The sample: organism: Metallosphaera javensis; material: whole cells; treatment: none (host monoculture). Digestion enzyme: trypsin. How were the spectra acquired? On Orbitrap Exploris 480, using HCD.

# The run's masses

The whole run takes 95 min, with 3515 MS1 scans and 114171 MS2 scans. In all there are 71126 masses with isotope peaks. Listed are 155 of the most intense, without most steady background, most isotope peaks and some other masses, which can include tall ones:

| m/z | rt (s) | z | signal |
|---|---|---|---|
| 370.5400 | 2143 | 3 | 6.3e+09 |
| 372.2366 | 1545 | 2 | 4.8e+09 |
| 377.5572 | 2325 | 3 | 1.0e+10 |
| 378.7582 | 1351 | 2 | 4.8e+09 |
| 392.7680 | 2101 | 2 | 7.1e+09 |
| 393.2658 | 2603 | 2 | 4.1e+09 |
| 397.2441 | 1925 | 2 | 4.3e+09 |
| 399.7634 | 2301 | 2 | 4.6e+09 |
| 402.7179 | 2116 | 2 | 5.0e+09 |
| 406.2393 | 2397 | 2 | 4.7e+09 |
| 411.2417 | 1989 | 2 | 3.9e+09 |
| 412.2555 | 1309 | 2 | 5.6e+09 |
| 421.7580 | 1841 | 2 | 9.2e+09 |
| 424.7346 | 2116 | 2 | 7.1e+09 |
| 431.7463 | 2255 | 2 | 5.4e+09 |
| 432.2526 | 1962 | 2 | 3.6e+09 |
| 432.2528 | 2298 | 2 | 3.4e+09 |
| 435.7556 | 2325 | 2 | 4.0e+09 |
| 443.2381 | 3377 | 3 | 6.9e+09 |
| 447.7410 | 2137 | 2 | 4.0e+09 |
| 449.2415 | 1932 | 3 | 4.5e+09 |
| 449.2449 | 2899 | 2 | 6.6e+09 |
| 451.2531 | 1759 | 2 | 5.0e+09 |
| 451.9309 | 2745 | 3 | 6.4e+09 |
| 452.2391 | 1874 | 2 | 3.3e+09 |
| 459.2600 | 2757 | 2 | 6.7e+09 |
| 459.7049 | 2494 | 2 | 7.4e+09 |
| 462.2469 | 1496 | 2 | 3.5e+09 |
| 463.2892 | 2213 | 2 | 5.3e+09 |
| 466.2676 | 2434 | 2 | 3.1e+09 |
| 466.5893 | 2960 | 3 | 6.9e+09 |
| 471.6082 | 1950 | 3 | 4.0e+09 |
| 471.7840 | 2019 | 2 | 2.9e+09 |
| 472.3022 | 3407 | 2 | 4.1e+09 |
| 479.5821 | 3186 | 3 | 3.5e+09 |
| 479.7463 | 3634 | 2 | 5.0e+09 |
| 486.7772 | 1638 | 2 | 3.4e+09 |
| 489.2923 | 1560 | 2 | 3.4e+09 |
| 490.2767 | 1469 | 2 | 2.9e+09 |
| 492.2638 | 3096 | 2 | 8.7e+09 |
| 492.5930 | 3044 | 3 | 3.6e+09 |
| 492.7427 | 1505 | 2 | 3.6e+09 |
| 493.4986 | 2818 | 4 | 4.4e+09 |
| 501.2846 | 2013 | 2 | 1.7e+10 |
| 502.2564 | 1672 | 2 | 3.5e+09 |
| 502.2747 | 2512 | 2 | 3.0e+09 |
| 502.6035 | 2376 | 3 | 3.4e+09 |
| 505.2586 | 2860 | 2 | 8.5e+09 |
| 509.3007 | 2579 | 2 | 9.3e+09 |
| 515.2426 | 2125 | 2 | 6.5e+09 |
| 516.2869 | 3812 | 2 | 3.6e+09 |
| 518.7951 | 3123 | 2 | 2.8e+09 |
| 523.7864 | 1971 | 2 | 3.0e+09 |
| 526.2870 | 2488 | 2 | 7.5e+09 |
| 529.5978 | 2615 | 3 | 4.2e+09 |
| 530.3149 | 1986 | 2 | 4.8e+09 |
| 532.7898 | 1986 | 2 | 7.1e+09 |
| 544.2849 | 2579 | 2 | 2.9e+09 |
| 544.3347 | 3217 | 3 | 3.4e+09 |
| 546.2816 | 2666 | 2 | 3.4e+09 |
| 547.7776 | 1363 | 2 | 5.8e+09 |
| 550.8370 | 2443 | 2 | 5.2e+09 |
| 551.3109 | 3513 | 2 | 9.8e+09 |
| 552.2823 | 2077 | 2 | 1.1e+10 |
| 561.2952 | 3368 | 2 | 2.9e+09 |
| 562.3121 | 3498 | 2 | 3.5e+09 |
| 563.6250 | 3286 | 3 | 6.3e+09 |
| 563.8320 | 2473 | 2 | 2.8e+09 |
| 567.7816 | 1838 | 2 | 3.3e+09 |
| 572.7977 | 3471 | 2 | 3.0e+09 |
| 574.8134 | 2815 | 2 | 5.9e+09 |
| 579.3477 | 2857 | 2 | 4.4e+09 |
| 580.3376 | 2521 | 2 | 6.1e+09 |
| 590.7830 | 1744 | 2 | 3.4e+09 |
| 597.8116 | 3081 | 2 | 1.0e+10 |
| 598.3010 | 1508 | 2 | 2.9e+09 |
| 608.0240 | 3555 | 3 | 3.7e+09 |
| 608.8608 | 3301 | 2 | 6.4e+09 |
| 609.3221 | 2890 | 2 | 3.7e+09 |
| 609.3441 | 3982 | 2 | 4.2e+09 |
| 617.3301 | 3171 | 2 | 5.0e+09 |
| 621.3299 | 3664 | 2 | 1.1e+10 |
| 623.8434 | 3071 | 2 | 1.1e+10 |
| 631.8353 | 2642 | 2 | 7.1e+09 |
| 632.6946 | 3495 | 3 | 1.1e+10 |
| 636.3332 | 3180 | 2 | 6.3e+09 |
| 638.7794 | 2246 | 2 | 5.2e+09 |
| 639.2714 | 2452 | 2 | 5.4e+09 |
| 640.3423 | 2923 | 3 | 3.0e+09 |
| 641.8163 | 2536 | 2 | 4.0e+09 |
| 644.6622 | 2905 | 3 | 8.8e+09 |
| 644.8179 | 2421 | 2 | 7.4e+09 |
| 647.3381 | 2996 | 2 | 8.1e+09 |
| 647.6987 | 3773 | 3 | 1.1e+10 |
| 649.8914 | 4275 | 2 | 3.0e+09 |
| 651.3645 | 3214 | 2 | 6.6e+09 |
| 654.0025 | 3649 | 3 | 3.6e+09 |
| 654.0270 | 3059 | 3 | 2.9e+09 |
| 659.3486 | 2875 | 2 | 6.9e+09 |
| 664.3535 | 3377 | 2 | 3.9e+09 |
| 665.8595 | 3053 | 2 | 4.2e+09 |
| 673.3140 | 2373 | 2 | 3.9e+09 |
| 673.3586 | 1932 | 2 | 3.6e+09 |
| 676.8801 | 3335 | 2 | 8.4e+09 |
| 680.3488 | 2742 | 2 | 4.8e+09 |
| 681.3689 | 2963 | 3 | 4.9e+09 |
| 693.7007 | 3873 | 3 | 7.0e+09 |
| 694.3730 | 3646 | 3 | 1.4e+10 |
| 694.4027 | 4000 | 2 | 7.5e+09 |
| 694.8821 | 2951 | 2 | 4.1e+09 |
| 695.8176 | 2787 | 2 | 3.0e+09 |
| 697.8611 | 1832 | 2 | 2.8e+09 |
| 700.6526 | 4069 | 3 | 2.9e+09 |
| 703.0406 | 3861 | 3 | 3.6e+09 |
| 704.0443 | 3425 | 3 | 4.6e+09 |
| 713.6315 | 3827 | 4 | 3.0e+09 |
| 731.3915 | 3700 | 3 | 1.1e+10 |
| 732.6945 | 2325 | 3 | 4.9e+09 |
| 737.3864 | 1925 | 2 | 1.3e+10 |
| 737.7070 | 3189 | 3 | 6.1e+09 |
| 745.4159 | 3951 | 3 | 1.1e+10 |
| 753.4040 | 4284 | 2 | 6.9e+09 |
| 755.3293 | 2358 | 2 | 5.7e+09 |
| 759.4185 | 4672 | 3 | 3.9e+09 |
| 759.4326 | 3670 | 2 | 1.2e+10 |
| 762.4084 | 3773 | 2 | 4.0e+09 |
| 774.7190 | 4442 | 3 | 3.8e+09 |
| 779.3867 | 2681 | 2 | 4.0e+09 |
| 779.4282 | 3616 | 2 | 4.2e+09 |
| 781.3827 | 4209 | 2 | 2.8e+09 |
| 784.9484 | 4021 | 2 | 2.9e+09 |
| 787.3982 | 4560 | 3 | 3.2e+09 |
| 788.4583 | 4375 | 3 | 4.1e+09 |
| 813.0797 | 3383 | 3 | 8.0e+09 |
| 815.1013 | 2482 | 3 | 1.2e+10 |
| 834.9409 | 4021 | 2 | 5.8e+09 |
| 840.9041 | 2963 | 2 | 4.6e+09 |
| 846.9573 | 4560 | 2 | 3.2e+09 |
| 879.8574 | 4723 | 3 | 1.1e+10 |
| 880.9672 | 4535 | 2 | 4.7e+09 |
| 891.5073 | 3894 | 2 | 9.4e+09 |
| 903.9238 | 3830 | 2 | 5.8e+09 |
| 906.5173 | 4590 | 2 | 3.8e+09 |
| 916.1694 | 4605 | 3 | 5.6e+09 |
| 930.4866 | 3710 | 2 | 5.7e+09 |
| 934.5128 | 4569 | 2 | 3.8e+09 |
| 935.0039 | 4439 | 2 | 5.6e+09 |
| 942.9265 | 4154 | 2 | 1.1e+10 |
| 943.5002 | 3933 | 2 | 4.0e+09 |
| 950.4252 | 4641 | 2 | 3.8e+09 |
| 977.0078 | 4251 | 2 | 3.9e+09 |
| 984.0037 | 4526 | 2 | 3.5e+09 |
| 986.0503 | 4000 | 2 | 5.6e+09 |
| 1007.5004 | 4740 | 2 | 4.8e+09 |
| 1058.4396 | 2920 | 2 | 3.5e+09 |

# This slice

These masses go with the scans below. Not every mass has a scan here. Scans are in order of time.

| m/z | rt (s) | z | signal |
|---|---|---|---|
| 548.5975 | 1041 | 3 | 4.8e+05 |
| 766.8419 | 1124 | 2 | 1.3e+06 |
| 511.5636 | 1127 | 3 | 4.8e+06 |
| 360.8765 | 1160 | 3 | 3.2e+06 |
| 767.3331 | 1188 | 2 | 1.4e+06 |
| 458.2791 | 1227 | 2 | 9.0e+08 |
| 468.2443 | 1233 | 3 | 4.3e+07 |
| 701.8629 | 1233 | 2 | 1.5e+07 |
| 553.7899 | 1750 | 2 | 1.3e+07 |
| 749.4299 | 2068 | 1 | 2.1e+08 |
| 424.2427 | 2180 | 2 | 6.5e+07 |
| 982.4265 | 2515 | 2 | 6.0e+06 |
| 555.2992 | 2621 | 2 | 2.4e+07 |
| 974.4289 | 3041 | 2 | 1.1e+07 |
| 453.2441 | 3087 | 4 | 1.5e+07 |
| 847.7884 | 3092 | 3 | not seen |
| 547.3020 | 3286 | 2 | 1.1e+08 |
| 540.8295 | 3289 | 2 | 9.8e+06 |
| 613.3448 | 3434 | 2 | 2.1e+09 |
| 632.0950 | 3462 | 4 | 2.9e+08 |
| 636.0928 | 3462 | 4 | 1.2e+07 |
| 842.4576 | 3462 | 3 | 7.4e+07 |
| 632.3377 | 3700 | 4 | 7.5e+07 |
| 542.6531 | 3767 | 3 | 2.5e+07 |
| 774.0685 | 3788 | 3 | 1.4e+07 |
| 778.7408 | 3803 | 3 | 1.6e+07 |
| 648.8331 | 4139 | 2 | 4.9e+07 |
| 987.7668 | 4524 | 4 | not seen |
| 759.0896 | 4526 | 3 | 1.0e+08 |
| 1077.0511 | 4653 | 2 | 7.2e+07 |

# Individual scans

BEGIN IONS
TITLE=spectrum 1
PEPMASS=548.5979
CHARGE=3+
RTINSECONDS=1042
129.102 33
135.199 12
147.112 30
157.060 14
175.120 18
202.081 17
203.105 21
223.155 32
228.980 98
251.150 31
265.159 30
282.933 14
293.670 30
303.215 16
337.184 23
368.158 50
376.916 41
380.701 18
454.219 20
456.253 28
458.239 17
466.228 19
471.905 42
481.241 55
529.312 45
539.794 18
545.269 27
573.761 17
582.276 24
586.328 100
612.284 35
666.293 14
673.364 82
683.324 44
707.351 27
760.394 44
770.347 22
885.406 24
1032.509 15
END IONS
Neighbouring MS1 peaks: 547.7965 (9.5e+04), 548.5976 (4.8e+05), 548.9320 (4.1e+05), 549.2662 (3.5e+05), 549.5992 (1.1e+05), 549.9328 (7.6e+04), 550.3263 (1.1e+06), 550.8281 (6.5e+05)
Likeliest peptide: TEHLMASNSSGPERK
Certainty: confident, 99%
Other possibilities: none close
Matched peaks: 147.112 y1+, 303.215 y2+, 529.312 y4+, 265.159 y4++, 586.328 y5+, 293.670 y5++, 673.364 y6+, 337.184 y6++, 760.394 y7+, 380.701 y7++, 1032.509 y10+, 582.276 y11++, 707.351 y13++, 471.905 y13+++, 368.158 b3+, 481.241 b4+, 612.284 b5+, 683.324 b6+, 770.347 b7+, 129.102 y1-H2O+, 573.761 y11-NH3++, 203.105 a2+, 202.081 int. SN, 223.155 int. HL-CO, 251.150 int. HL

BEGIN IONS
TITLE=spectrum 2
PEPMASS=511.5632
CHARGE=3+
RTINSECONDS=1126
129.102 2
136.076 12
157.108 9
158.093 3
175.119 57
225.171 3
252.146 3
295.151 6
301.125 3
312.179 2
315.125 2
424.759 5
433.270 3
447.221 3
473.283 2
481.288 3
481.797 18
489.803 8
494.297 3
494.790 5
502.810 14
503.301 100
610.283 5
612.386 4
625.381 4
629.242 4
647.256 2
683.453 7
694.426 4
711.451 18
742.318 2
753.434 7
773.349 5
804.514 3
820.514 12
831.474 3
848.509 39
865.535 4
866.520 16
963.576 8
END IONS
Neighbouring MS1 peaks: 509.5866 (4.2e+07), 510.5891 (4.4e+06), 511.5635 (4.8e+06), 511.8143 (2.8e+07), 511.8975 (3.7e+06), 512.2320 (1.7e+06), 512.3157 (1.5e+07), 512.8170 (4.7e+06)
Likeliest peptide: EGHHGEIYYNGEK
Certainty: fairly confident, 90%
Other possibilities: none close
Matched peaks: 447.221 y4+, 610.283 y5+, 773.349 y6+, 647.256 b6+, 129.102 y1-H2O+, 629.242 b6-H2O+, 315.125 b6-H2O++, 742.318 b7-H2O+, 136.076 imm. Y
Looks chimeric with: RLQTIVHR, 2+, precursor 511.81. Ions: 175.119 y1+, 312.179 y2+, 612.386 b5+, 625.381 y5+, 711.451 b6+, 753.434 y6+, 848.509 b7+, 866.520 y7+

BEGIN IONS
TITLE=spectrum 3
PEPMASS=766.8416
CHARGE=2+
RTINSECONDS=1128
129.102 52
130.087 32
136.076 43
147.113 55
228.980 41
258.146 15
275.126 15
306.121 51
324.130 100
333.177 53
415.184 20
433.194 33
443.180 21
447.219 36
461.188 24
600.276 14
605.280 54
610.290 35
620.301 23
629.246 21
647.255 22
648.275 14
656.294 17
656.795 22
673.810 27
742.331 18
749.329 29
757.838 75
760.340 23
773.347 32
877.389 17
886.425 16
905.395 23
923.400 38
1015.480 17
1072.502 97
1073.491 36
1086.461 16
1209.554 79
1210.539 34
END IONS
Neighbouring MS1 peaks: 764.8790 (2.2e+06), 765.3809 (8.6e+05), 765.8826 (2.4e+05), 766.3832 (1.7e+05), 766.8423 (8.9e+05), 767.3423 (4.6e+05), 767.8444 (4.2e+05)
The same neutral mass as scan 2, in a different charge state and at about the same time. The peaks in common include that scan's b6+, y4+, y5+ and y6+.
Likeliest peptide: EGHHGEIYYNGEK
Certainty: confident, 99%
Other possibilities: none close
Matched peaks: 147.113 y1+, 333.177 y3+, 447.219 y4+, 610.290 y5+, 773.347 y6+, 886.425 y7+, 1015.480 y8+, 1072.502 y9+, 1209.554 y10+, 605.280 y10++, 673.810 y11++, 324.130 b3+, 461.188 b4+, 647.255 b6+, 760.340 b7+, 923.400 b8+, 1086.461 b9+, 129.102 y1-H2O+, 130.087 y1-NH3+, 258.146 y2-H2O+, 306.121 b3-H2O+, 443.180 b4-H2O+, 629.246 b6-H2O+, 742.331 b7-H2O+, 905.395 b8-H2O+, 433.194 a4+, 757.838 p-H2O++, 275.126 int. HH, 136.076 imm. Y

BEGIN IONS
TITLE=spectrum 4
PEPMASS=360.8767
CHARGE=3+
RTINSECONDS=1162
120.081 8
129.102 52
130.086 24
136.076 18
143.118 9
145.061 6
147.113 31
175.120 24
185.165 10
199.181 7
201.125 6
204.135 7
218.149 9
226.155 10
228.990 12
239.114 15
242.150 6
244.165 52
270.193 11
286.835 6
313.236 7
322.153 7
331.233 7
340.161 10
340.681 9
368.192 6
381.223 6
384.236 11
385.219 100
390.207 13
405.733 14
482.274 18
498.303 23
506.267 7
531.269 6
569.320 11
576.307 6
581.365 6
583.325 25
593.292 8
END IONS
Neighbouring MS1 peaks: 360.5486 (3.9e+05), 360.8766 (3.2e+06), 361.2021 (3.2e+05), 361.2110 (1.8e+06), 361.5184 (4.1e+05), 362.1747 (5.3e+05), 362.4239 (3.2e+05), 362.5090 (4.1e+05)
Likeliest peptide: no confident match

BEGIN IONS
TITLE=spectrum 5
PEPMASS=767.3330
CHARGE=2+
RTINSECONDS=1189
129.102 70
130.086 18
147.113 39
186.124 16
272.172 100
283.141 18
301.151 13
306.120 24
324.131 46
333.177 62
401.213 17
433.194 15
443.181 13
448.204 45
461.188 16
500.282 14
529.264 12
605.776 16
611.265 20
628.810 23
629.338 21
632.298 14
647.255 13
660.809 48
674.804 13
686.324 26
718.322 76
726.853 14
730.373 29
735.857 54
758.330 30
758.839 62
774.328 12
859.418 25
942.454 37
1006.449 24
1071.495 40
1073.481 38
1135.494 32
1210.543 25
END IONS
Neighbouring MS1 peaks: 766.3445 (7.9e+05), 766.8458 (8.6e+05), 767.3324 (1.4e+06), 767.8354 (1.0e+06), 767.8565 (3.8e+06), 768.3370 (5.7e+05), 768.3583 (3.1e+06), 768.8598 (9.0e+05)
Relative to scan 3, this peptide measures about 0.98 Da heavier. The peaks in common include scan 3's b3+, b4+, b6+, y1+ and y3+. Shifted by that mass: that scan's y4+ to 448.204, y5+ to 611.265, y6+ to 774.328, y9+ to 1073.481, y10+ to 1210.543.
Likeliest peptide: EGHHGEIYYN[+0.9840]GEK
Certainty: confident, 99%
Other possibilities: none close
Matched peaks: 147.113 y1+, 333.177 y3+, 448.204 y4+, 611.265 y5+, 774.328 y6+, 1073.481 y9+, 1210.543 y10+, 605.776 y10++, 324.131 b3+, 461.188 b4+, 647.255 b6+, 129.102 y1-H2O+, 130.086 y1-NH3+, 306.120 b3-H2O+, 443.181 b4-H2O+, 433.194 a4+, 758.330 p-H2O++

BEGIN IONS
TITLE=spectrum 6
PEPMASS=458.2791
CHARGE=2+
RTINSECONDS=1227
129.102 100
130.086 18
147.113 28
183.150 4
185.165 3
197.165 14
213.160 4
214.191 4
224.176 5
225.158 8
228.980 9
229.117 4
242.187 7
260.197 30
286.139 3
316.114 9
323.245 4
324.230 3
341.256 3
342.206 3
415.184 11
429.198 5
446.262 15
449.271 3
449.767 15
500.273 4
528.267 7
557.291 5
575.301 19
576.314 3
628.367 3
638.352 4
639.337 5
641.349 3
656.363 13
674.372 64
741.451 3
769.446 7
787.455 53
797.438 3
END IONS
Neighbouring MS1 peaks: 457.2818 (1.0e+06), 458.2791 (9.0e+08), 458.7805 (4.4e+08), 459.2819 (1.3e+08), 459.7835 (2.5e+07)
Likeliest peptide: unassigned

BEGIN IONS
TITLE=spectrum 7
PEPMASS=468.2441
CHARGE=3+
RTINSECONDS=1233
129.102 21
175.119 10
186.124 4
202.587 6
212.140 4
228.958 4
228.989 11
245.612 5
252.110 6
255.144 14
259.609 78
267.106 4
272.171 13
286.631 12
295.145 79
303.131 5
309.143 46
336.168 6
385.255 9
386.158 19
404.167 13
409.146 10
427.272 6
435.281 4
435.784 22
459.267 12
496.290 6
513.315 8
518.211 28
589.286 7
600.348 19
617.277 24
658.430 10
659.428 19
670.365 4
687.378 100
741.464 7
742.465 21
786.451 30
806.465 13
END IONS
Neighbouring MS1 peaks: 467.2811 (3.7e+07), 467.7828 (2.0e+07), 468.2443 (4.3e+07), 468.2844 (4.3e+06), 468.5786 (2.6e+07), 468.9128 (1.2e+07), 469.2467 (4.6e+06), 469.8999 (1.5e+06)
Likeliest peptide: HEHNVVSSQIPR
Certainty: confident, 99%
Other possibilities: none close
Matched peaks: 175.119 y1+, 272.171 y2+, 385.255 y3+, 513.315 y4+, 600.348 y5+, 687.378 y6+, 786.451 y7+, 267.106 b2+, 404.167 b3+, 202.587 b3++, 518.211 b4+, 259.609 b4++, 617.277 b5+, 309.143 b5++, 255.144 y2-NH3+, 496.290 y4-NH3+, 386.158 b3-H2O+, 589.286 a5+, 252.110 int. HN, 303.131 int. SSQ

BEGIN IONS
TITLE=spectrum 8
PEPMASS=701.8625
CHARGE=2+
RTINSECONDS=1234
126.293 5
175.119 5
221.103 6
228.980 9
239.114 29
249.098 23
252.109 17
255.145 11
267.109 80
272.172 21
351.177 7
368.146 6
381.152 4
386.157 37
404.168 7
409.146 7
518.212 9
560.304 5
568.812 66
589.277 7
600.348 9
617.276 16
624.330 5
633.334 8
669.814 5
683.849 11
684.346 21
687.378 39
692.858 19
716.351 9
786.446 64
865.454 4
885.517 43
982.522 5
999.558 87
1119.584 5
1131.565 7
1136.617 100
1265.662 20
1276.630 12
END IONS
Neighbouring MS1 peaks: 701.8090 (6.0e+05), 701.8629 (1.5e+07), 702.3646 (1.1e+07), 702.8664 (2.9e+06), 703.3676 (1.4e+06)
Same neutral mass as scan 7, at another charge and at about the same time. Shared peaks include that scan's b3+, b4+, b5+, y1+, y2+, y5+, y6+ and y7+.
Likeliest peptide: HEHNVVSSQIPR
Certainty: confident, 99%
Other possibilities: none close
Matched peaks: 175.119 y1+, 272.172 y2+, 600.348 y5+, 687.378 y6+, 786.446 y7+, 885.517 y8+, 999.558 y9+, 1136.617 y10+, 568.812 y10++, 1265.662 y11+, 633.334 y11++, 267.109 b2+, 404.168 b3+, 518.212 b4+, 617.276 b5+, 716.351 b6+, 1131.565 b10+, 255.145 y2-NH3+, 1119.584 y10-NH3+, 560.304 y10-NH3++, 624.330 y11-H2O++, 249.098 b2-H2O+, 386.157 b3-H2O+, 239.114 a2+, 692.858 p-H2O++, 252.109 int. HN, 351.177 int. HNV, 381.152 int. EHN

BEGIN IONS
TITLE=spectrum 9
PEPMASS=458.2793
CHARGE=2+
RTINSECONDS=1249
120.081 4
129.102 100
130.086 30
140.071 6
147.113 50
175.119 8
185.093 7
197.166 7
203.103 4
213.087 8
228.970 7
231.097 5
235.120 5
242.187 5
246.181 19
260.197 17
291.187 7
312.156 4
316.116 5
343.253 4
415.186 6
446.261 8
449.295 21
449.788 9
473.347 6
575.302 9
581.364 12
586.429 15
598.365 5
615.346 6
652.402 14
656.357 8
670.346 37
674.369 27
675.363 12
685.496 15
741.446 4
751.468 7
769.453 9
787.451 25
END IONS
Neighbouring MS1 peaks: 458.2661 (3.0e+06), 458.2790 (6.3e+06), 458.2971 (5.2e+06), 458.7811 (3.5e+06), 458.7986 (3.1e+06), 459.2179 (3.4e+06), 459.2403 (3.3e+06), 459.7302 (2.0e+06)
Likeliest peptide: unidentified

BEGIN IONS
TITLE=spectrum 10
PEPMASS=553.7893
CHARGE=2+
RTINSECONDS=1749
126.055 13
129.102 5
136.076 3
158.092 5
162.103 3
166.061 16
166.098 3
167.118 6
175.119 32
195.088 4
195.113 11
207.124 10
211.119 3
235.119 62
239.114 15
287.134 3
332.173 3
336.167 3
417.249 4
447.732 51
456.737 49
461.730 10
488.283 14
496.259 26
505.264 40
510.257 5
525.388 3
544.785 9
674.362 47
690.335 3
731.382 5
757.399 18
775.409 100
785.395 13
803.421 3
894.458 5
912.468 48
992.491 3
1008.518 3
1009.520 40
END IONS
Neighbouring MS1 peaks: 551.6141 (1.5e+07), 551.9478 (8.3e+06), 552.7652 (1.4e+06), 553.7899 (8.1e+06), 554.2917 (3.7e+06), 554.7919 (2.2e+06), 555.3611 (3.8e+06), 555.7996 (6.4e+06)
Likeliest peptide: PPHTWALER
Certainty: confident, 99%
Other possibilities: none close
Matched peaks: 175.119 y1+, 417.249 y3+, 488.283 y4+, 674.362 y5+, 775.409 y6+, 912.468 y7+, 456.737 y7++, 1009.520 y8+, 505.264 y8++, 195.113 b2+, 332.173 b3+, 690.335 b6+, 803.421 b7+, 158.092 y1-NH3+, 287.134 y2-NH3+, 757.399 y6-H2O+, 894.458 y7-H2O+, 447.732 y7-H2O++, 992.491 y8-NH3+, 496.259 y8-H2O++, 167.118 a2+, 544.785 p-H2O++, 207.124 int. PH-CO, 211.119 int. HT-CO, 235.119 int. PH, 239.114 int. HT, 336.167 int. PHT

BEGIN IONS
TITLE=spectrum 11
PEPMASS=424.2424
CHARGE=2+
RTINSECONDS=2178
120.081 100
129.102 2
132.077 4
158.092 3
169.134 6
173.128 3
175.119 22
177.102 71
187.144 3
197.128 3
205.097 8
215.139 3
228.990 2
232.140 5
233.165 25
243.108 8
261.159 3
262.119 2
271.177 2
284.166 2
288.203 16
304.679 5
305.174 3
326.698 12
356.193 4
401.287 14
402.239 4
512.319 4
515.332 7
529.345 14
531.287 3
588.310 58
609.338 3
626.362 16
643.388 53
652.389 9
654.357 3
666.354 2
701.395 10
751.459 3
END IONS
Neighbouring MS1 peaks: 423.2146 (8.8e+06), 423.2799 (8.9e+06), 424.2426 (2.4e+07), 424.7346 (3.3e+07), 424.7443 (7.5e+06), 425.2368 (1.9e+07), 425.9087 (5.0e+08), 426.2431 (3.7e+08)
Likeliest peptide: GFNQLLR
Certainty: confident, 99%
Other possibilities: none close
Matched peaks: 175.119 y1+, 288.203 y2+, 401.287 y3+, 529.345 y4+, 643.388 y5+, 205.097 b2+, 158.092 y1-NH3+, 271.177 y2-NH3+, 512.319 y4-NH3+, 626.362 y5-NH3+, 177.102 a2+, 243.108 int. NQ, 262.119 int. FN, 356.193 int. NQL, 120.081 imm. F

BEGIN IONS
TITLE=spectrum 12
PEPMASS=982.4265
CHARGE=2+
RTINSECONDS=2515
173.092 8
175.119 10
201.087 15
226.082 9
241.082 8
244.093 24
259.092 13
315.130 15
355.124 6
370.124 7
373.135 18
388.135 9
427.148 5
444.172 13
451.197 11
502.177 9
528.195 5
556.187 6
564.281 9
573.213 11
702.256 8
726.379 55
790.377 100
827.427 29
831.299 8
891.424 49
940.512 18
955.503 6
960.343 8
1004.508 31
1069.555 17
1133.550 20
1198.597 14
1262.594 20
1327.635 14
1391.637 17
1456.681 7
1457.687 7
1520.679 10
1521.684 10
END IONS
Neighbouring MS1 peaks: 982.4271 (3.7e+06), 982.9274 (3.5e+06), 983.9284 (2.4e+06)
Likeliest peptide: AENEEEEELTPELM[+15.9949]ER
Certainty: confident, 99%
Other possibilities: none close
Matched peaks: 175.119 y1+, 451.197 y3+, 564.281 y4+, 790.377 y6+, 891.424 y7+, 1004.508 y8+, 1133.550 y9+, 1262.594 y10+, 1391.637 y11+, 1520.679 y12+, 201.087 b2+, 315.130 b3+, 444.172 b4+, 573.213 b5+, 702.256 b6+, 831.299 b7+, 960.343 b8+, 726.379 y6-CH4SO+, 827.427 y7-CH4SO+, 940.512 y8-CH4SO+, 1069.555 y9-CH4SO+, 1198.597 y10-CH4SO+, 1327.635 y11-CH4SO+, 1456.681 y12-CH4SO+, 427.148 b4-NH3+, 556.187 b5-NH3+, 173.092 a2+, 226.082 int. EN-H2O, 241.082 int. EE-H2O, 244.093 int. EN, 259.092 int. EE, 355.124 int. ENE-H2O, 370.124 int. EEE-H2O, 373.135 int. ENE, 388.135 int. EEE, 502.177 int. ENEE, 1457.687 y12-CH4SO+ isotope, 1521.684 y12+ isotope

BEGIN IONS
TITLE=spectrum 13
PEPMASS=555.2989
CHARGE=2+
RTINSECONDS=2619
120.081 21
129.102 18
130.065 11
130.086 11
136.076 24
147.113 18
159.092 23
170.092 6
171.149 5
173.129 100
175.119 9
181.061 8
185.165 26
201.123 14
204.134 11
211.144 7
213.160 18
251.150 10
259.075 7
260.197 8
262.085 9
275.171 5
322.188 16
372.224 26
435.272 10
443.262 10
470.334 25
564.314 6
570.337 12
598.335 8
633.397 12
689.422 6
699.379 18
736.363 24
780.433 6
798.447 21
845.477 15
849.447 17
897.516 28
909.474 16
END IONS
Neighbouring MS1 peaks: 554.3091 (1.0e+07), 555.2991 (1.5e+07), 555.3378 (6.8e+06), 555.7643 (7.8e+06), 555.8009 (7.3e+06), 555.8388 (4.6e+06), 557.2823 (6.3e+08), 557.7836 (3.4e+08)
Likeliest peptide: SIEM[+15.9949]YPLLK
Certainty: fairly confident, 95%
Other possibilities: SLEM[+15.9949]YPLLK (doubtful, 5%)
The sequence fits with Ile and with Leu.
Matched peaks (best match): 147.113 y1+, 260.197 y2+, 470.334 y4+, 633.397 y5+, 780.433 y6+, 909.474 y7+, 201.123 b2+, 129.102 y1-H2O+, 130.086 y1-NH3+, 845.477 y7-CH4SO+, 173.129 a2+, 136.076 imm. Y
Looks chimeric with: VIVVEANPLR, 2+, precursor 555.34. Ions: 175.119 y1+, 213.160 b2+, 570.337 y5+, 699.379 y6+, 798.447 y7+, 897.516 y8+

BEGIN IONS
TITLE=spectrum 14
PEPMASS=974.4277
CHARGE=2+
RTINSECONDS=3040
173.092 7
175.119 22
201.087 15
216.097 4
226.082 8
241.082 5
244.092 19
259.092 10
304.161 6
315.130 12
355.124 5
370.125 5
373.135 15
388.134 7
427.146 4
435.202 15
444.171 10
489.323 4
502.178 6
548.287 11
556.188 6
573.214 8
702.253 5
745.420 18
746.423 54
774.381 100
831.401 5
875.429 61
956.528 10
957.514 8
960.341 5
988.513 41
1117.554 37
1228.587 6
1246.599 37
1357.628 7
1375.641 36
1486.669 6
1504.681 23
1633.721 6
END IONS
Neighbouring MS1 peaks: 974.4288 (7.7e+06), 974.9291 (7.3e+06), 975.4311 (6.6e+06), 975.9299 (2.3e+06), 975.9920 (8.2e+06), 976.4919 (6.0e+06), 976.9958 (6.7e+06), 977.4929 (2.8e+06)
Against scan 12, the neutral mass is about 16.00 Da lighter. Shared peaks include scan 12's b2+, b3+, b4+, b5+, b6+, b8+ and y1+. Shifted by that mass: that scan's y3+ to 435.202, y4+ to 548.287, y6+ to 774.381, y7+ to 875.429, y8+ to 988.513.
Likeliest peptide: AENEEEEELTPELMER
Certainty: confident, 99%
Other possibilities: none close
Matched peaks: 175.119 y1+, 304.161 y2+, 435.202 y3+, 548.287 y4+, 774.381 y6+, 875.429 y7+, 988.513 y8+, 1117.554 y9+, 1246.599 y10+, 1375.641 y11+, 1504.681 y12+, 1633.721 y13+, 201.087 b2+, 315.130 b3+, 444.171 b4+, 573.214 b5+, 702.253 b6+, 960.341 b8+, 1228.587 y10-H2O+, 1357.628 y11-H2O+, 1486.669 y12-H2O+, 427.146 b4-NH3+, 556.188 b5-NH3+, 173.092 a2+, 216.097 int. EN-CO, 226.082 int. EN-H2O, 241.082 int. EE-H2O, 244.092 int. EN, 259.092 int. EE, 355.124 int. ENE-H2O, 370.125 int. EEE-H2O, 373.135 int. ENE, 388.134 int. EEE, 502.178 int. ENEE

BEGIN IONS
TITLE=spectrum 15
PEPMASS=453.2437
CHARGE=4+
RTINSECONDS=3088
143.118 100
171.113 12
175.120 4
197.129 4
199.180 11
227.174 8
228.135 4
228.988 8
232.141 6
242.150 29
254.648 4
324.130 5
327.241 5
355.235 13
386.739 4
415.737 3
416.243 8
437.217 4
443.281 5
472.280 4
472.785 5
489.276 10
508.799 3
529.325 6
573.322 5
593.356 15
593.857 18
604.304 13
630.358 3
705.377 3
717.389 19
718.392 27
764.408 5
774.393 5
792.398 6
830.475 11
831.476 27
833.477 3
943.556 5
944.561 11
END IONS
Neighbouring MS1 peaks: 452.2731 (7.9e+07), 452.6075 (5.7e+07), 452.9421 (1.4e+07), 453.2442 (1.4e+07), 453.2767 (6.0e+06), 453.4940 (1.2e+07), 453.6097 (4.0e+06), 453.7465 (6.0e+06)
Likeliest peptide: ADHLVEEMLK[+14.0157]INVER
Certainty: tentative, 40%
Other possibilities: none close
Matched peaks: 175.120 y1+, 630.358 y5+, 386.739 y6++, 443.281 y7++, 508.799 y8++, 573.322 y9++, 324.130 b3+, 437.217 b4+

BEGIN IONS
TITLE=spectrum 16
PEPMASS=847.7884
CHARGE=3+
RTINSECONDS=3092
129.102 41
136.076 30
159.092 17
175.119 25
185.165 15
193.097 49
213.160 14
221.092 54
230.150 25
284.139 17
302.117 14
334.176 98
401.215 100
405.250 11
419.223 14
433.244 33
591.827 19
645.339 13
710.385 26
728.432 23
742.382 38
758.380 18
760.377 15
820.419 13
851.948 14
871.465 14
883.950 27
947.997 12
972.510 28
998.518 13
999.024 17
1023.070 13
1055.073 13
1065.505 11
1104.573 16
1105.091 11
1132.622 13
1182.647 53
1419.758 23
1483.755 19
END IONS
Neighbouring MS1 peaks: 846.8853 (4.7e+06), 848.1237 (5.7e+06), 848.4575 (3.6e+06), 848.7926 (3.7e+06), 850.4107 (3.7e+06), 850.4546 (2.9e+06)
Likeliest peptide: GYLVITKPWPGM[+15.9949]PLTINKDPER
Certainty: confident, 99%
Other possibilities: none close
Matched peaks: 175.119 y1+, 401.215 y3+, 758.380 y6+, 871.465 y7+, 972.510 y8+, 1182.647 y10+, 591.827 y10++, 1483.755 y13+, 742.382 y13++, 883.950 y15++, 947.997 y16++, 998.518 y17++, 221.092 b2+, 334.176 b3+, 433.244 b4+, 1419.758 y13-CH4SO+, 710.385 y13-CH4SO++, 851.948 y15-CH4SO++, 193.097 a2+, 405.250 a4+, 185.165 int. LV-CO, 213.160 int. LV, 230.150 int. TK, 284.139 int. PW, 302.117 int. PGM[+15.9949], 136.076 imm. Y, 159.092 imm. W, 999.024 y17++ isotope

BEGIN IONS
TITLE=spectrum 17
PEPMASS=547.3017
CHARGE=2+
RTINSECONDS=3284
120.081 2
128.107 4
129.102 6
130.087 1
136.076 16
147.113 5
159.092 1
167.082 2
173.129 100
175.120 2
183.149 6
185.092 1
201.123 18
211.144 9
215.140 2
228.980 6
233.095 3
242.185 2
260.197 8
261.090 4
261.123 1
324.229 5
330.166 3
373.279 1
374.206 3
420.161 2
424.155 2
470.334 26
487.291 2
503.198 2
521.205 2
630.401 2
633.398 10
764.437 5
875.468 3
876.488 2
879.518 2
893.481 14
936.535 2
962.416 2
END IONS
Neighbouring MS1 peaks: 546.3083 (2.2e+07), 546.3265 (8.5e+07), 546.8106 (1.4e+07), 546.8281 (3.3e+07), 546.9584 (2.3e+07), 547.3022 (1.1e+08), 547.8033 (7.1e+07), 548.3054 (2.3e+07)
Relative to scan 13, this peptide measures about 15.99 Da lighter. Recurring here: that scan's b2+, y1+, y2+, y4+ and y5+. Moved by the same mass: scan 13's y6+ to 764.437, y7+ to 893.481.
Likeliest peptide: SIEMYPLLK
Certainty: fairly confident, 95%
Other possibilities: SLEMYPLLK (doubtful, 5%)
The sequence fits with Ile and with Leu.
Matched peaks (best match): 147.113 y1+, 260.197 y2+, 373.279 y3+, 470.334 y4+, 633.398 y5+, 764.437 y6+, 893.481 y7+, 201.123 b2+, 330.166 b3+, 129.102 y1-H2O+, 130.087 y1-NH3+, 242.185 y2-H2O+, 374.206 y6-NH3++, 875.468 y7-H2O+, 173.129 a2+, 183.149 int. PL-CO, 211.144 int. PL, 233.095 int. EM-CO, 261.090 int. EM, 261.123 int. YP, 324.229 int. PLL, 424.155 int. EMY, 487.291 int. YPLL, 521.205 int. EMYP, 136.076 imm. Y

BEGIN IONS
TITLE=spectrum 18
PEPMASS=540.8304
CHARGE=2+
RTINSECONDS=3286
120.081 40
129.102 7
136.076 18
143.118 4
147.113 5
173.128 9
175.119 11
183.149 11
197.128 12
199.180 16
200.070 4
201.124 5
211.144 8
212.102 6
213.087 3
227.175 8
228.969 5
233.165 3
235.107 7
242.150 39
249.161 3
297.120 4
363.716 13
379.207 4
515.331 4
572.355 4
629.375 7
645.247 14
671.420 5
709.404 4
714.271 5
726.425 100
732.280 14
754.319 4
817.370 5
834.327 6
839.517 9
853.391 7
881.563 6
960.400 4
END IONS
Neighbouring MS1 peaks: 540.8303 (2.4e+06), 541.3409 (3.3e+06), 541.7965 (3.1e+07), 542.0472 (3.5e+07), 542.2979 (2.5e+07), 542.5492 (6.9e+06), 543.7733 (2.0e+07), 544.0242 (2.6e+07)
Likeliest peptide: GALLPNLNLR
Certainty: confident, 99%
Other possibilities: none close
Matched peaks: 175.119 y1+, 515.331 y4+, 629.375 y5+, 726.425 y6+, 363.716 y6++, 242.150 b3+, 709.404 y6-NH3+, 183.149 int. LP-CO, 199.180 int. LL-CO, 211.144 int. LP, 212.102 int. PN, 227.175 int. LL

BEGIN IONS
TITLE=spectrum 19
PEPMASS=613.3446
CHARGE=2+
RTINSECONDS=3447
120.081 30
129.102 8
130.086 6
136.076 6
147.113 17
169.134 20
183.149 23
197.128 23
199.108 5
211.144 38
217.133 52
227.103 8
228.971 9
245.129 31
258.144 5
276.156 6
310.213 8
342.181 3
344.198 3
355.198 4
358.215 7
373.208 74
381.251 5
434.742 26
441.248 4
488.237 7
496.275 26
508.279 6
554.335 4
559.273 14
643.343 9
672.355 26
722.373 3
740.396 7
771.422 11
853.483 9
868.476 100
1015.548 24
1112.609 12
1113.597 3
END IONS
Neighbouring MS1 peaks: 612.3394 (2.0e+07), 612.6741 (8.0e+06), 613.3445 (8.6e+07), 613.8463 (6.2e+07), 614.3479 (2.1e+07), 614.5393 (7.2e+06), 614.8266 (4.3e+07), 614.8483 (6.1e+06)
Likeliest peptide: IPFPVIADPEK
Certainty: confident, 99%
Other possibilities: none close
Matched peaks: 147.113 y1+, 276.156 y2+, 373.208 y3+, 488.237 y4+, 559.273 y5+, 672.355 y6+, 771.422 y7+, 868.476 y8+, 434.742 y8++, 1015.548 y9+, 508.279 y9++, 1112.609 y10+, 211.144 b2+, 358.215 b3+, 554.335 b5+, 853.483 b8+, 129.102 y1-H2O+, 130.086 y1-NH3+, 258.144 y2-H2O+, 355.198 y3-H2O+, 183.149 a2+, 169.134 int. PV-CO, 197.128 int. PV, 199.108 int. PE-CO, 217.133 int. PF-CO, 227.103 int. PE, 245.129 int. PF, 310.213 int. PVI, 342.181 int. PFP, 344.198 int. FPV, 381.251 int. PVIA, 441.248 int. PFPV, 496.275 int. PVIAD, 120.081 imm. F

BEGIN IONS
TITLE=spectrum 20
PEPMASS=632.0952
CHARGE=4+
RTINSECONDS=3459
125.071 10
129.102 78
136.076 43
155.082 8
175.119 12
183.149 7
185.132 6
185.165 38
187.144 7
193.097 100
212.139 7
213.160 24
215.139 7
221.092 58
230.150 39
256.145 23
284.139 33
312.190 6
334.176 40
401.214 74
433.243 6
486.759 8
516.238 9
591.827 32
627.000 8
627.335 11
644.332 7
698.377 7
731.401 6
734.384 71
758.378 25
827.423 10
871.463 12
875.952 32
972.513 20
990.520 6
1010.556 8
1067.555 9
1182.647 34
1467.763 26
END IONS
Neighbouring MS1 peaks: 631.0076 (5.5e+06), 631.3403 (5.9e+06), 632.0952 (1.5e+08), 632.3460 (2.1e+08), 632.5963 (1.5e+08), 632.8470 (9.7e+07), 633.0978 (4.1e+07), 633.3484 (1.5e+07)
Compared with scan 16, this peptide measures about 15.99 Da lighter. Recurring here: that scan's b4+, y1+, y3+, y6+, y7+, y8+, y10+ and y10++. Moved by the same mass, divided by the ion's charge: scan 16's y13+ to 1467.763, y13++ to 734.384, y15++ to 875.952, y17++ to 990.520.
Likeliest peptide: GYLVITKPWPGMPLTINKDPER
Certainty: confident, 99%
Other possibilities: none close
Matched peaks: 175.119 y1+, 401.214 y3+, 516.238 y4+, 644.332 y5+, 758.378 y6+, 871.463 y7+, 972.513 y8+, 486.759 y8++, 1182.647 y10+, 591.827 y10++, 1467.763 y13+, 734.384 y13++, 827.423 y14++, 875.952 y15++, 627.000 y16+++, 990.520 y17++, 698.377 y18+++, 731.401 y19+++, 221.092 b2+, 334.176 b3+, 433.243 b4+, 193.097 a2+, 155.082 int. PG, 185.165 int. LV-CO, 187.144 int. IT-CO, 212.139 int. TK-H2O, 213.160 int. LV, 215.139 int. IT, 230.150 int. TK, 256.145 int. PW-CO, 284.139 int. PW, 312.190 int. PLT, 136.076 imm. Y, 627.335 y16+++ isotope

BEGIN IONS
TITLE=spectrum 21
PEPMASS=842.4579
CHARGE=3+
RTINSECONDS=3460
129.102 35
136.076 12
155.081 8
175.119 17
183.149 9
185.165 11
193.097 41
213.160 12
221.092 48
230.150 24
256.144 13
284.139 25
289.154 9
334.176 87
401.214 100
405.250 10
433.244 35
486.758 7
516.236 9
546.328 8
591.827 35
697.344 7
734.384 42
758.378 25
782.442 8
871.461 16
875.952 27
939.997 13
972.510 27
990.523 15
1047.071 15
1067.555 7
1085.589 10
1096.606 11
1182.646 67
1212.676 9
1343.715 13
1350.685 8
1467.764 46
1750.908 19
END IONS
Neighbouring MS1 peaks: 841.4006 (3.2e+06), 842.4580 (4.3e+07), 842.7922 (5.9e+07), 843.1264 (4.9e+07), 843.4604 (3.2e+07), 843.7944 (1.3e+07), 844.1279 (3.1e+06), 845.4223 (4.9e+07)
Same neutral mass as scan 20, in a different charge state and at about the same time. Shared peaks include scan 20's y8+, y8++, y10+, y10++, y13+, y13++, y15++ and y17++.
Likeliest peptide: GYLVITKPWPGMPLTINKDPER
Certainty: confident, 99%
Other possibilities: none close
Matched peaks: 175.119 y1+, 401.214 y3+, 516.236 y4+, 758.378 y6+, 871.461 y7+, 972.510 y8+, 486.758 y8++, 1085.589 y9+, 1182.646 y10+, 591.827 y10++, 1467.764 y13+, 734.384 y13++, 875.952 y15++, 939.997 y16++, 990.523 y17++, 1047.071 y18++, 1096.606 y19++, 221.092 b2+, 334.176 b3+, 433.244 b4+, 546.328 b5+, 1212.676 b11+, 1343.715 b12+, 193.097 a2+, 405.250 a4+, 155.081 int. PG, 185.165 int. LV-CO, 213.160 int. LV, 230.150 int. TK, 256.144 int. PW-CO, 284.139 int. PW, 136.076 imm. Y

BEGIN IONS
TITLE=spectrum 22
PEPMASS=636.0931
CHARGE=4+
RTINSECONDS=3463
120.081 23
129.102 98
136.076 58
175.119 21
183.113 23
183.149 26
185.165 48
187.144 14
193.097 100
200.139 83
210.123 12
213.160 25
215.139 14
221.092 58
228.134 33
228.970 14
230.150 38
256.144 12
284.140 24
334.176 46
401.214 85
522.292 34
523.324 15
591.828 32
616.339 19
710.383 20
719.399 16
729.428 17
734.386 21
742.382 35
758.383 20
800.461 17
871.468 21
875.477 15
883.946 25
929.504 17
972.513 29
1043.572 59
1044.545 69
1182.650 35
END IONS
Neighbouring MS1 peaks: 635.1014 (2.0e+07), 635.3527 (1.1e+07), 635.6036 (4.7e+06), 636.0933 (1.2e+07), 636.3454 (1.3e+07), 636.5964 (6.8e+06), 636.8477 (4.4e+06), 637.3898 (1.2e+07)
The same neutral mass as scan 16, at another charge, but 6 min later. The peaks in common include that scan's y3+, y6+, y7+, y8+, y10+, y10++, y13++ and y15++.
Likeliest peptide: GYLVITKPWPGM[+15.9949]PLTINKDPER
Certainty: fairly confident, 90%
Other possibilities: none close
Matched peaks: 175.119 y1+, 401.214 y3+, 758.383 y6+, 871.468 y7+, 972.513 y8+, 1182.650 y10+, 591.828 y10++, 742.382 y13++, 883.946 y15++, 221.092 b2+, 334.176 b3+, 710.383 y13-CH4SO++, 193.097 a2+, 185.165 int. LV-CO, 187.144 int. IT-CO, 200.139 int. IN-CO, 213.160 int. LV, 215.139 int. IT, 228.134 int. IN, 230.150 int. TK, 256.144 int. PW-CO, 284.140 int. PW, 136.076 imm. Y

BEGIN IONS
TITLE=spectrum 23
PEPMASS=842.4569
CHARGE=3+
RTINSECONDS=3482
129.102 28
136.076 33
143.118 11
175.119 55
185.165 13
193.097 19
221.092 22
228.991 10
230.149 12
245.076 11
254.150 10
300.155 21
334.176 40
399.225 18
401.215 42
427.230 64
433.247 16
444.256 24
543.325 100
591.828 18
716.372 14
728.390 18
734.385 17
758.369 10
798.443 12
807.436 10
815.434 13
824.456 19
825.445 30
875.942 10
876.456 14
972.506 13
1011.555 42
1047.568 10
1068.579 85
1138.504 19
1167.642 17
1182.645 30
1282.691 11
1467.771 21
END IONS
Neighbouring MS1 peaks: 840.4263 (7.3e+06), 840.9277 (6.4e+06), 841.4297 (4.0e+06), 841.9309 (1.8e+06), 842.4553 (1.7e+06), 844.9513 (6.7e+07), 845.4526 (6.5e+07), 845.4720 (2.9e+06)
The same neutral mass as scan 20, at another charge and at about the same time. Recurring here: that scan's y1+, y3+, y8+, y10+, y10++, y13+, y13++ and y15++.
Likeliest peptide: GYLVITKPWPGMPLTINKDPER
Certainty: fairly confident, 90%
Other possibilities: none close
Matched peaks: 175.119 y1+, 401.215 y3+, 972.506 y8+, 1182.645 y10+, 591.828 y10++, 1467.771 y13+, 734.385 y13++, 875.942 y15++, 221.092 b2+, 334.176 b3+, 433.247 b4+, 427.230 y7-H2O++, 1068.579 y9-NH3+, 193.097 a2+, 230.149 int. TK, 136.076 imm. Y

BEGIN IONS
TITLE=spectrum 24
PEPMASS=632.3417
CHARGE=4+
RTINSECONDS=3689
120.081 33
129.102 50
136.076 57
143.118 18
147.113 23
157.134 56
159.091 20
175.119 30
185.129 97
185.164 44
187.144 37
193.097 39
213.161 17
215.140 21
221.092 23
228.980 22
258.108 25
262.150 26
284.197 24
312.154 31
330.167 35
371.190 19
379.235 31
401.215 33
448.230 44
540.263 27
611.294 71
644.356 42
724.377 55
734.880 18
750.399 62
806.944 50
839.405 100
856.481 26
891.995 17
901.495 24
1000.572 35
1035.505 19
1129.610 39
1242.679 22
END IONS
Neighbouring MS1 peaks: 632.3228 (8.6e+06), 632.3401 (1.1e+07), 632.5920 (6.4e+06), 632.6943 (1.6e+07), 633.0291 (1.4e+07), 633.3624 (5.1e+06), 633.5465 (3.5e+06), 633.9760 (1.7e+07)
Likeliest peptide: unknown

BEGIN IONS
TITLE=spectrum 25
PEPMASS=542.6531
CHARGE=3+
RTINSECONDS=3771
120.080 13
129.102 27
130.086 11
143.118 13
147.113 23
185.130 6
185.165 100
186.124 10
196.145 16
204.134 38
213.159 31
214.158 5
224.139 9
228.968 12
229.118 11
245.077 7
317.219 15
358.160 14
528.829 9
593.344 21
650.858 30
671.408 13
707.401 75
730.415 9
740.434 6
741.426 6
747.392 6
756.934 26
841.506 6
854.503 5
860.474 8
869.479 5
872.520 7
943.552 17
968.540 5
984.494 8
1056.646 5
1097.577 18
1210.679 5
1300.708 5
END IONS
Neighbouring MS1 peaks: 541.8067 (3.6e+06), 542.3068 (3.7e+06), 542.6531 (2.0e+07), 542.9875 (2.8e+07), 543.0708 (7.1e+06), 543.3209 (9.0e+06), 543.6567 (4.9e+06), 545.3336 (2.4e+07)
Likeliest peptide: IVIDE[+14.0157]VAK[+14.0157]GLNEIGK
Certainty: tentative, 50%
Other possibilities: IVID[+14.0157]EVAK[+14.0157]GLNEIGK (doubtful, 10%)
The site of the modification is ambiguous.
Matched peaks (best match): 147.113 y1+, 204.134 y2+, 317.219 y3+, 730.415 y7+, 872.520 y8+, 943.552 y9+, 593.344 y11++, 1300.708 y12+, 650.858 y12++, 707.401 y13++, 756.934 y14++, 213.159 b2+, 129.102 y1-H2O+, 130.086 y1-NH3+, 186.124 y2-H2O+, 854.503 y8-H2O+, 185.165 a2+, 229.118 int. ID, 358.160 int. DE[+14.0157]V

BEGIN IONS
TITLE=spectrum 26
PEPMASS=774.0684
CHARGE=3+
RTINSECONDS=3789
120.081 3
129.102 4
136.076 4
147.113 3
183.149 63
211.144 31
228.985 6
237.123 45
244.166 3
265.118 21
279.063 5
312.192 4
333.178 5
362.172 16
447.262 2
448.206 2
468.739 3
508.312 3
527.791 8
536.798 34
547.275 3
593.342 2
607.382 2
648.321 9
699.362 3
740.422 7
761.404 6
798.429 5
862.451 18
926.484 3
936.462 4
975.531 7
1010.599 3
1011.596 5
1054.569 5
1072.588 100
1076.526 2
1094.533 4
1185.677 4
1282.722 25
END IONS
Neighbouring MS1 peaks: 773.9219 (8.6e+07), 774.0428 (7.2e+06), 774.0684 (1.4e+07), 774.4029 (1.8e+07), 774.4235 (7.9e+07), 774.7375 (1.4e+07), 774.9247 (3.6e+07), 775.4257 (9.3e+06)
Likeliest peptide: KEDINVVIDTVGTPTFDESLK
Certainty: fairly confident, 90%
Other possibilities: none close
Matched peaks: 147.113 y1+, 936.462 y8+, 468.739 y8++, 1094.533 y10+, 699.362 b6+, 798.429 b7+, 129.102 y1-H2O+, 1076.526 y10-H2O+, 447.262 b8-H2O++, 120.081 imm. F

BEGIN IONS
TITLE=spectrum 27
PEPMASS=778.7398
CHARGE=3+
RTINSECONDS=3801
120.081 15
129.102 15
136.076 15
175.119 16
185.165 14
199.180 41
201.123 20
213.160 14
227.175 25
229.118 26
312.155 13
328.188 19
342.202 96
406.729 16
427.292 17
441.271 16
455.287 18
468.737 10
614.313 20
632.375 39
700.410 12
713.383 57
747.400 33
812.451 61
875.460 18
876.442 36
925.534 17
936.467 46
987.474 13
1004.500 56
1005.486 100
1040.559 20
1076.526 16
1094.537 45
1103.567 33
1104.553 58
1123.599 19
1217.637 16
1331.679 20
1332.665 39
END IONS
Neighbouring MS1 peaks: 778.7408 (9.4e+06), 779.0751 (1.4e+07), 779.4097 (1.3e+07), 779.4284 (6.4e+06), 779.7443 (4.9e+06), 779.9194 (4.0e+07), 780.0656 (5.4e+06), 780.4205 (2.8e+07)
Likeliest peptide: no confident match

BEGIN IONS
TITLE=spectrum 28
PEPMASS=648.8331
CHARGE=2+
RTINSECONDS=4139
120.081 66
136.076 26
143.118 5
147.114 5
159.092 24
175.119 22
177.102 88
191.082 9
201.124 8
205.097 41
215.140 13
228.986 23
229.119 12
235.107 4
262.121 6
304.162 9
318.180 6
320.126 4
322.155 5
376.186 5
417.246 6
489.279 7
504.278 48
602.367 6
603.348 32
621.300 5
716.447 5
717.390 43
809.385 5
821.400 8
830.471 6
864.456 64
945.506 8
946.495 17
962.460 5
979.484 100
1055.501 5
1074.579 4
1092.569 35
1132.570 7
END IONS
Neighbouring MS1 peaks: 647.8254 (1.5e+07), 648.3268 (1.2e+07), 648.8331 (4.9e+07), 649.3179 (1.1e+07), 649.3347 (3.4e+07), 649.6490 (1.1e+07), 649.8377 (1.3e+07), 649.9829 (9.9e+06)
Likeliest peptide: GFLDFNVSLER
Certainty: confident, 99%
Other possibilities: none close
Matched peaks: 175.119 y1+, 304.162 y2+, 417.246 y3+, 504.278 y4+, 603.348 y5+, 717.390 y6+, 864.456 y7+, 979.484 y8+, 1092.569 y9+, 205.097 b2+, 318.180 b3+, 962.460 y8-NH3+, 177.102 a2+, 201.124 int. SL, 229.119 int. LD, 262.121 int. FN, 376.186 int. FLD, 120.081 imm. F

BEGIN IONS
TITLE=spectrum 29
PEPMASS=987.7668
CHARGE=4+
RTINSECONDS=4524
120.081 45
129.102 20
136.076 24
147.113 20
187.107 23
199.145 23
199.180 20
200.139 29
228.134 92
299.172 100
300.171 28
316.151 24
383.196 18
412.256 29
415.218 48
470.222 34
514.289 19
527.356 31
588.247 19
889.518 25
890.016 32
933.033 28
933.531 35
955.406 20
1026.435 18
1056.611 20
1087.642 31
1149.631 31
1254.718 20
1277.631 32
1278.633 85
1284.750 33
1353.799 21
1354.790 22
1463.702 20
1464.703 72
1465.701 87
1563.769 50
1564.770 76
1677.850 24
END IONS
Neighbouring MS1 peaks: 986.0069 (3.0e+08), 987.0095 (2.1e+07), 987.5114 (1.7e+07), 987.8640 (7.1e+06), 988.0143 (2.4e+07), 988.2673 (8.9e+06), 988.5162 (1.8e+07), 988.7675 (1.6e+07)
Likeliest peptide: VAIDVPSGIDPDTGEALGEFVSPDLVVTFHDVKPGLLK isolated at M+1
Certainty: tentative, 60%
Other possibilities: none close
Matched peaks: 147.113 y1+, 527.356 y5+, 1254.718 y11+, 1353.799 y12+, 889.518 y16++, 933.033 y17++, 129.102 y1-H2O+, 120.081 imm. F, 890.016 y16++ isotope, 933.531 y17++ isotope

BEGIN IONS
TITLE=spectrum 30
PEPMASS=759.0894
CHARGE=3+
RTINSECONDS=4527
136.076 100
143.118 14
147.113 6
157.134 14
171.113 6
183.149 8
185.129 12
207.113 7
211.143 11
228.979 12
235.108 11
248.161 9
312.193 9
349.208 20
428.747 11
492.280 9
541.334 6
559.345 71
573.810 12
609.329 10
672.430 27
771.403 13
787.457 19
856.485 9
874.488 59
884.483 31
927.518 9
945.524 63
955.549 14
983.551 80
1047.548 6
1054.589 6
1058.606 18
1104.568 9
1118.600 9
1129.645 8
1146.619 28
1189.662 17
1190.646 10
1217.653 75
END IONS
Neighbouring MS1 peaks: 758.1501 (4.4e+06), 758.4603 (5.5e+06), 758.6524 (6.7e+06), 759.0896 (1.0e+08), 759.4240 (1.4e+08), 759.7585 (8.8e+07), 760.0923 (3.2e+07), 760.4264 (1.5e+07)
Likeliest peptide: GIISERDIVYAIASDLPLTTK
Certainty: confident, 99%
Other possibilities: none close
Matched peaks: 147.113 y1+, 248.161 y2+, 349.208 y3+, 559.345 y5+, 672.430 y6+, 787.457 y7+, 874.488 y8+, 945.524 y9+, 1058.606 y10+, 1129.645 y11+, 171.113 b2+, 771.403 b7+, 884.483 b8+, 983.551 b9+, 492.280 b9++, 1146.619 b10+, 573.810 b10++, 1217.653 b11+, 609.329 b11++, 541.334 y5-H2O+, 856.485 y8-H2O+, 428.747 y8-H2O++, 927.518 y9-H2O+, 143.118 a2+, 1189.662 a11+, 157.134 int. AI-CO, 183.149 int. LP-CO, 185.129 int. AI, 207.113 int. YA-CO, 211.143 int. LP, 235.108 int. YA, 312.193 int. PLT, 136.076 imm. Y

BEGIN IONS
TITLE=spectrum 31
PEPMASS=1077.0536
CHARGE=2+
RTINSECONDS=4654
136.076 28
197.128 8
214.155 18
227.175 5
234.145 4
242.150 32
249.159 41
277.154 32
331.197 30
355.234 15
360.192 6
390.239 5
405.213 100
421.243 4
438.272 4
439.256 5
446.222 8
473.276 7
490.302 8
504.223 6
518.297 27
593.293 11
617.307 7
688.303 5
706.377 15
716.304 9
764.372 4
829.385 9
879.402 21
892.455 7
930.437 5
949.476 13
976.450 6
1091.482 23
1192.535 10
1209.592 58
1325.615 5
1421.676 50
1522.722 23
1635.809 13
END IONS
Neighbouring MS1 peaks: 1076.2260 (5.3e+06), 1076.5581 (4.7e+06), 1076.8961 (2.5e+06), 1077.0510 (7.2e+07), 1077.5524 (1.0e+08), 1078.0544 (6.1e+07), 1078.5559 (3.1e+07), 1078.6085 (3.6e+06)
Likeliest peptide: YIQILTPDPYGWLFDPSK
Certainty: confident, 99%
Other possibilities: none close
Matched peaks: 234.145 y2+, 331.197 y3+, 446.222 y4+, 593.293 y5+, 706.377 y6+, 892.455 y7+, 949.476 y8+, 1209.592 y10+, 1421.676 y12+, 1522.722 y13+, 1635.809 y14+, 277.154 b2+, 405.213 b3+, 518.297 b4+, 249.159 a2+, 490.302 a4+, 214.155 int. IQ-CO, 227.175 int. IL, 242.150 int. IQ, 355.234 int. IQI, 504.223 int. PYGW, 617.307 int. PYGWL, 716.304 int. PDPYGW, 764.372 int. PYGWLF, 136.076 imm. Y

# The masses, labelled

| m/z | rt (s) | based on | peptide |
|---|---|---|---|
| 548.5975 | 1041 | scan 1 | TEHLMASNSSGPERK |
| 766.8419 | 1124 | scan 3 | EGHHGEIYYNGEK |
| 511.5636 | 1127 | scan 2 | EGHHGEIYYNGEK |
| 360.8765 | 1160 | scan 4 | unlabelled |
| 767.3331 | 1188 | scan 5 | EGHHGEIYYN[+0.9840]GEK |
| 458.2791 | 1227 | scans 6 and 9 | unlabelled |
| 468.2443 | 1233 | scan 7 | HEHNVVSSQIPR |
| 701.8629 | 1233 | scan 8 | HEHNVVSSQIPR |
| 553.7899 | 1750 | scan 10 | PPHTWALER |
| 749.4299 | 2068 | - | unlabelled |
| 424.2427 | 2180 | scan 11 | GFNQLLR |
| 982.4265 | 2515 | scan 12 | AENEEEEELTPELM[+15.9949]ER |
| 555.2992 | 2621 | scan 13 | SIEM[+15.9949]YPLLK |
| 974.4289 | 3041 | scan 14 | AENEEEEELTPELMER |
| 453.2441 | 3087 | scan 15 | ADHLVEEMLK[+14.0157]INVER (only a guess) |
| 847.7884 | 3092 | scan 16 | GYLVITKPWPGM[+15.9949]PLTINKDPER |
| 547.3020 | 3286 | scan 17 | SIEMYPLLK |
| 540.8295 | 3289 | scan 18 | GALLPNLNLR |
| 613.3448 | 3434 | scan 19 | IPFPVIADPEK |
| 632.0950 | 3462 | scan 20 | GYLVITKPWPGMPLTINKDPER |
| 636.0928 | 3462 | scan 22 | GYLVITKPWPGM[+15.9949]PLTINKDPER |
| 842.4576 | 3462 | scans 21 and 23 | GYLVITKPWPGMPLTINKDPER |
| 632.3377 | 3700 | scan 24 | unlabelled |
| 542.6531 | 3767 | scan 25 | IVIDE[+14.0157]VAK[+14.0157]GLNEIGK (uncertain) |
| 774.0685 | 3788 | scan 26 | KEDINVVIDTVGTPTFDESLK |
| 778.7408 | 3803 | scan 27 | unlabelled |
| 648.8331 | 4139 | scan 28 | GFLDFNVSLER |
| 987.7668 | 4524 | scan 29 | VAIDVPSGIDPDTGEALGEFVSPDLVVTFHDVKPGLLK isolated at M+1 (uncertain) |
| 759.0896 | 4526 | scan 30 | GIISERDIVYAIASDLPLTTK |
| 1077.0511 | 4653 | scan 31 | YIQILTPDPYGWLFDPSK |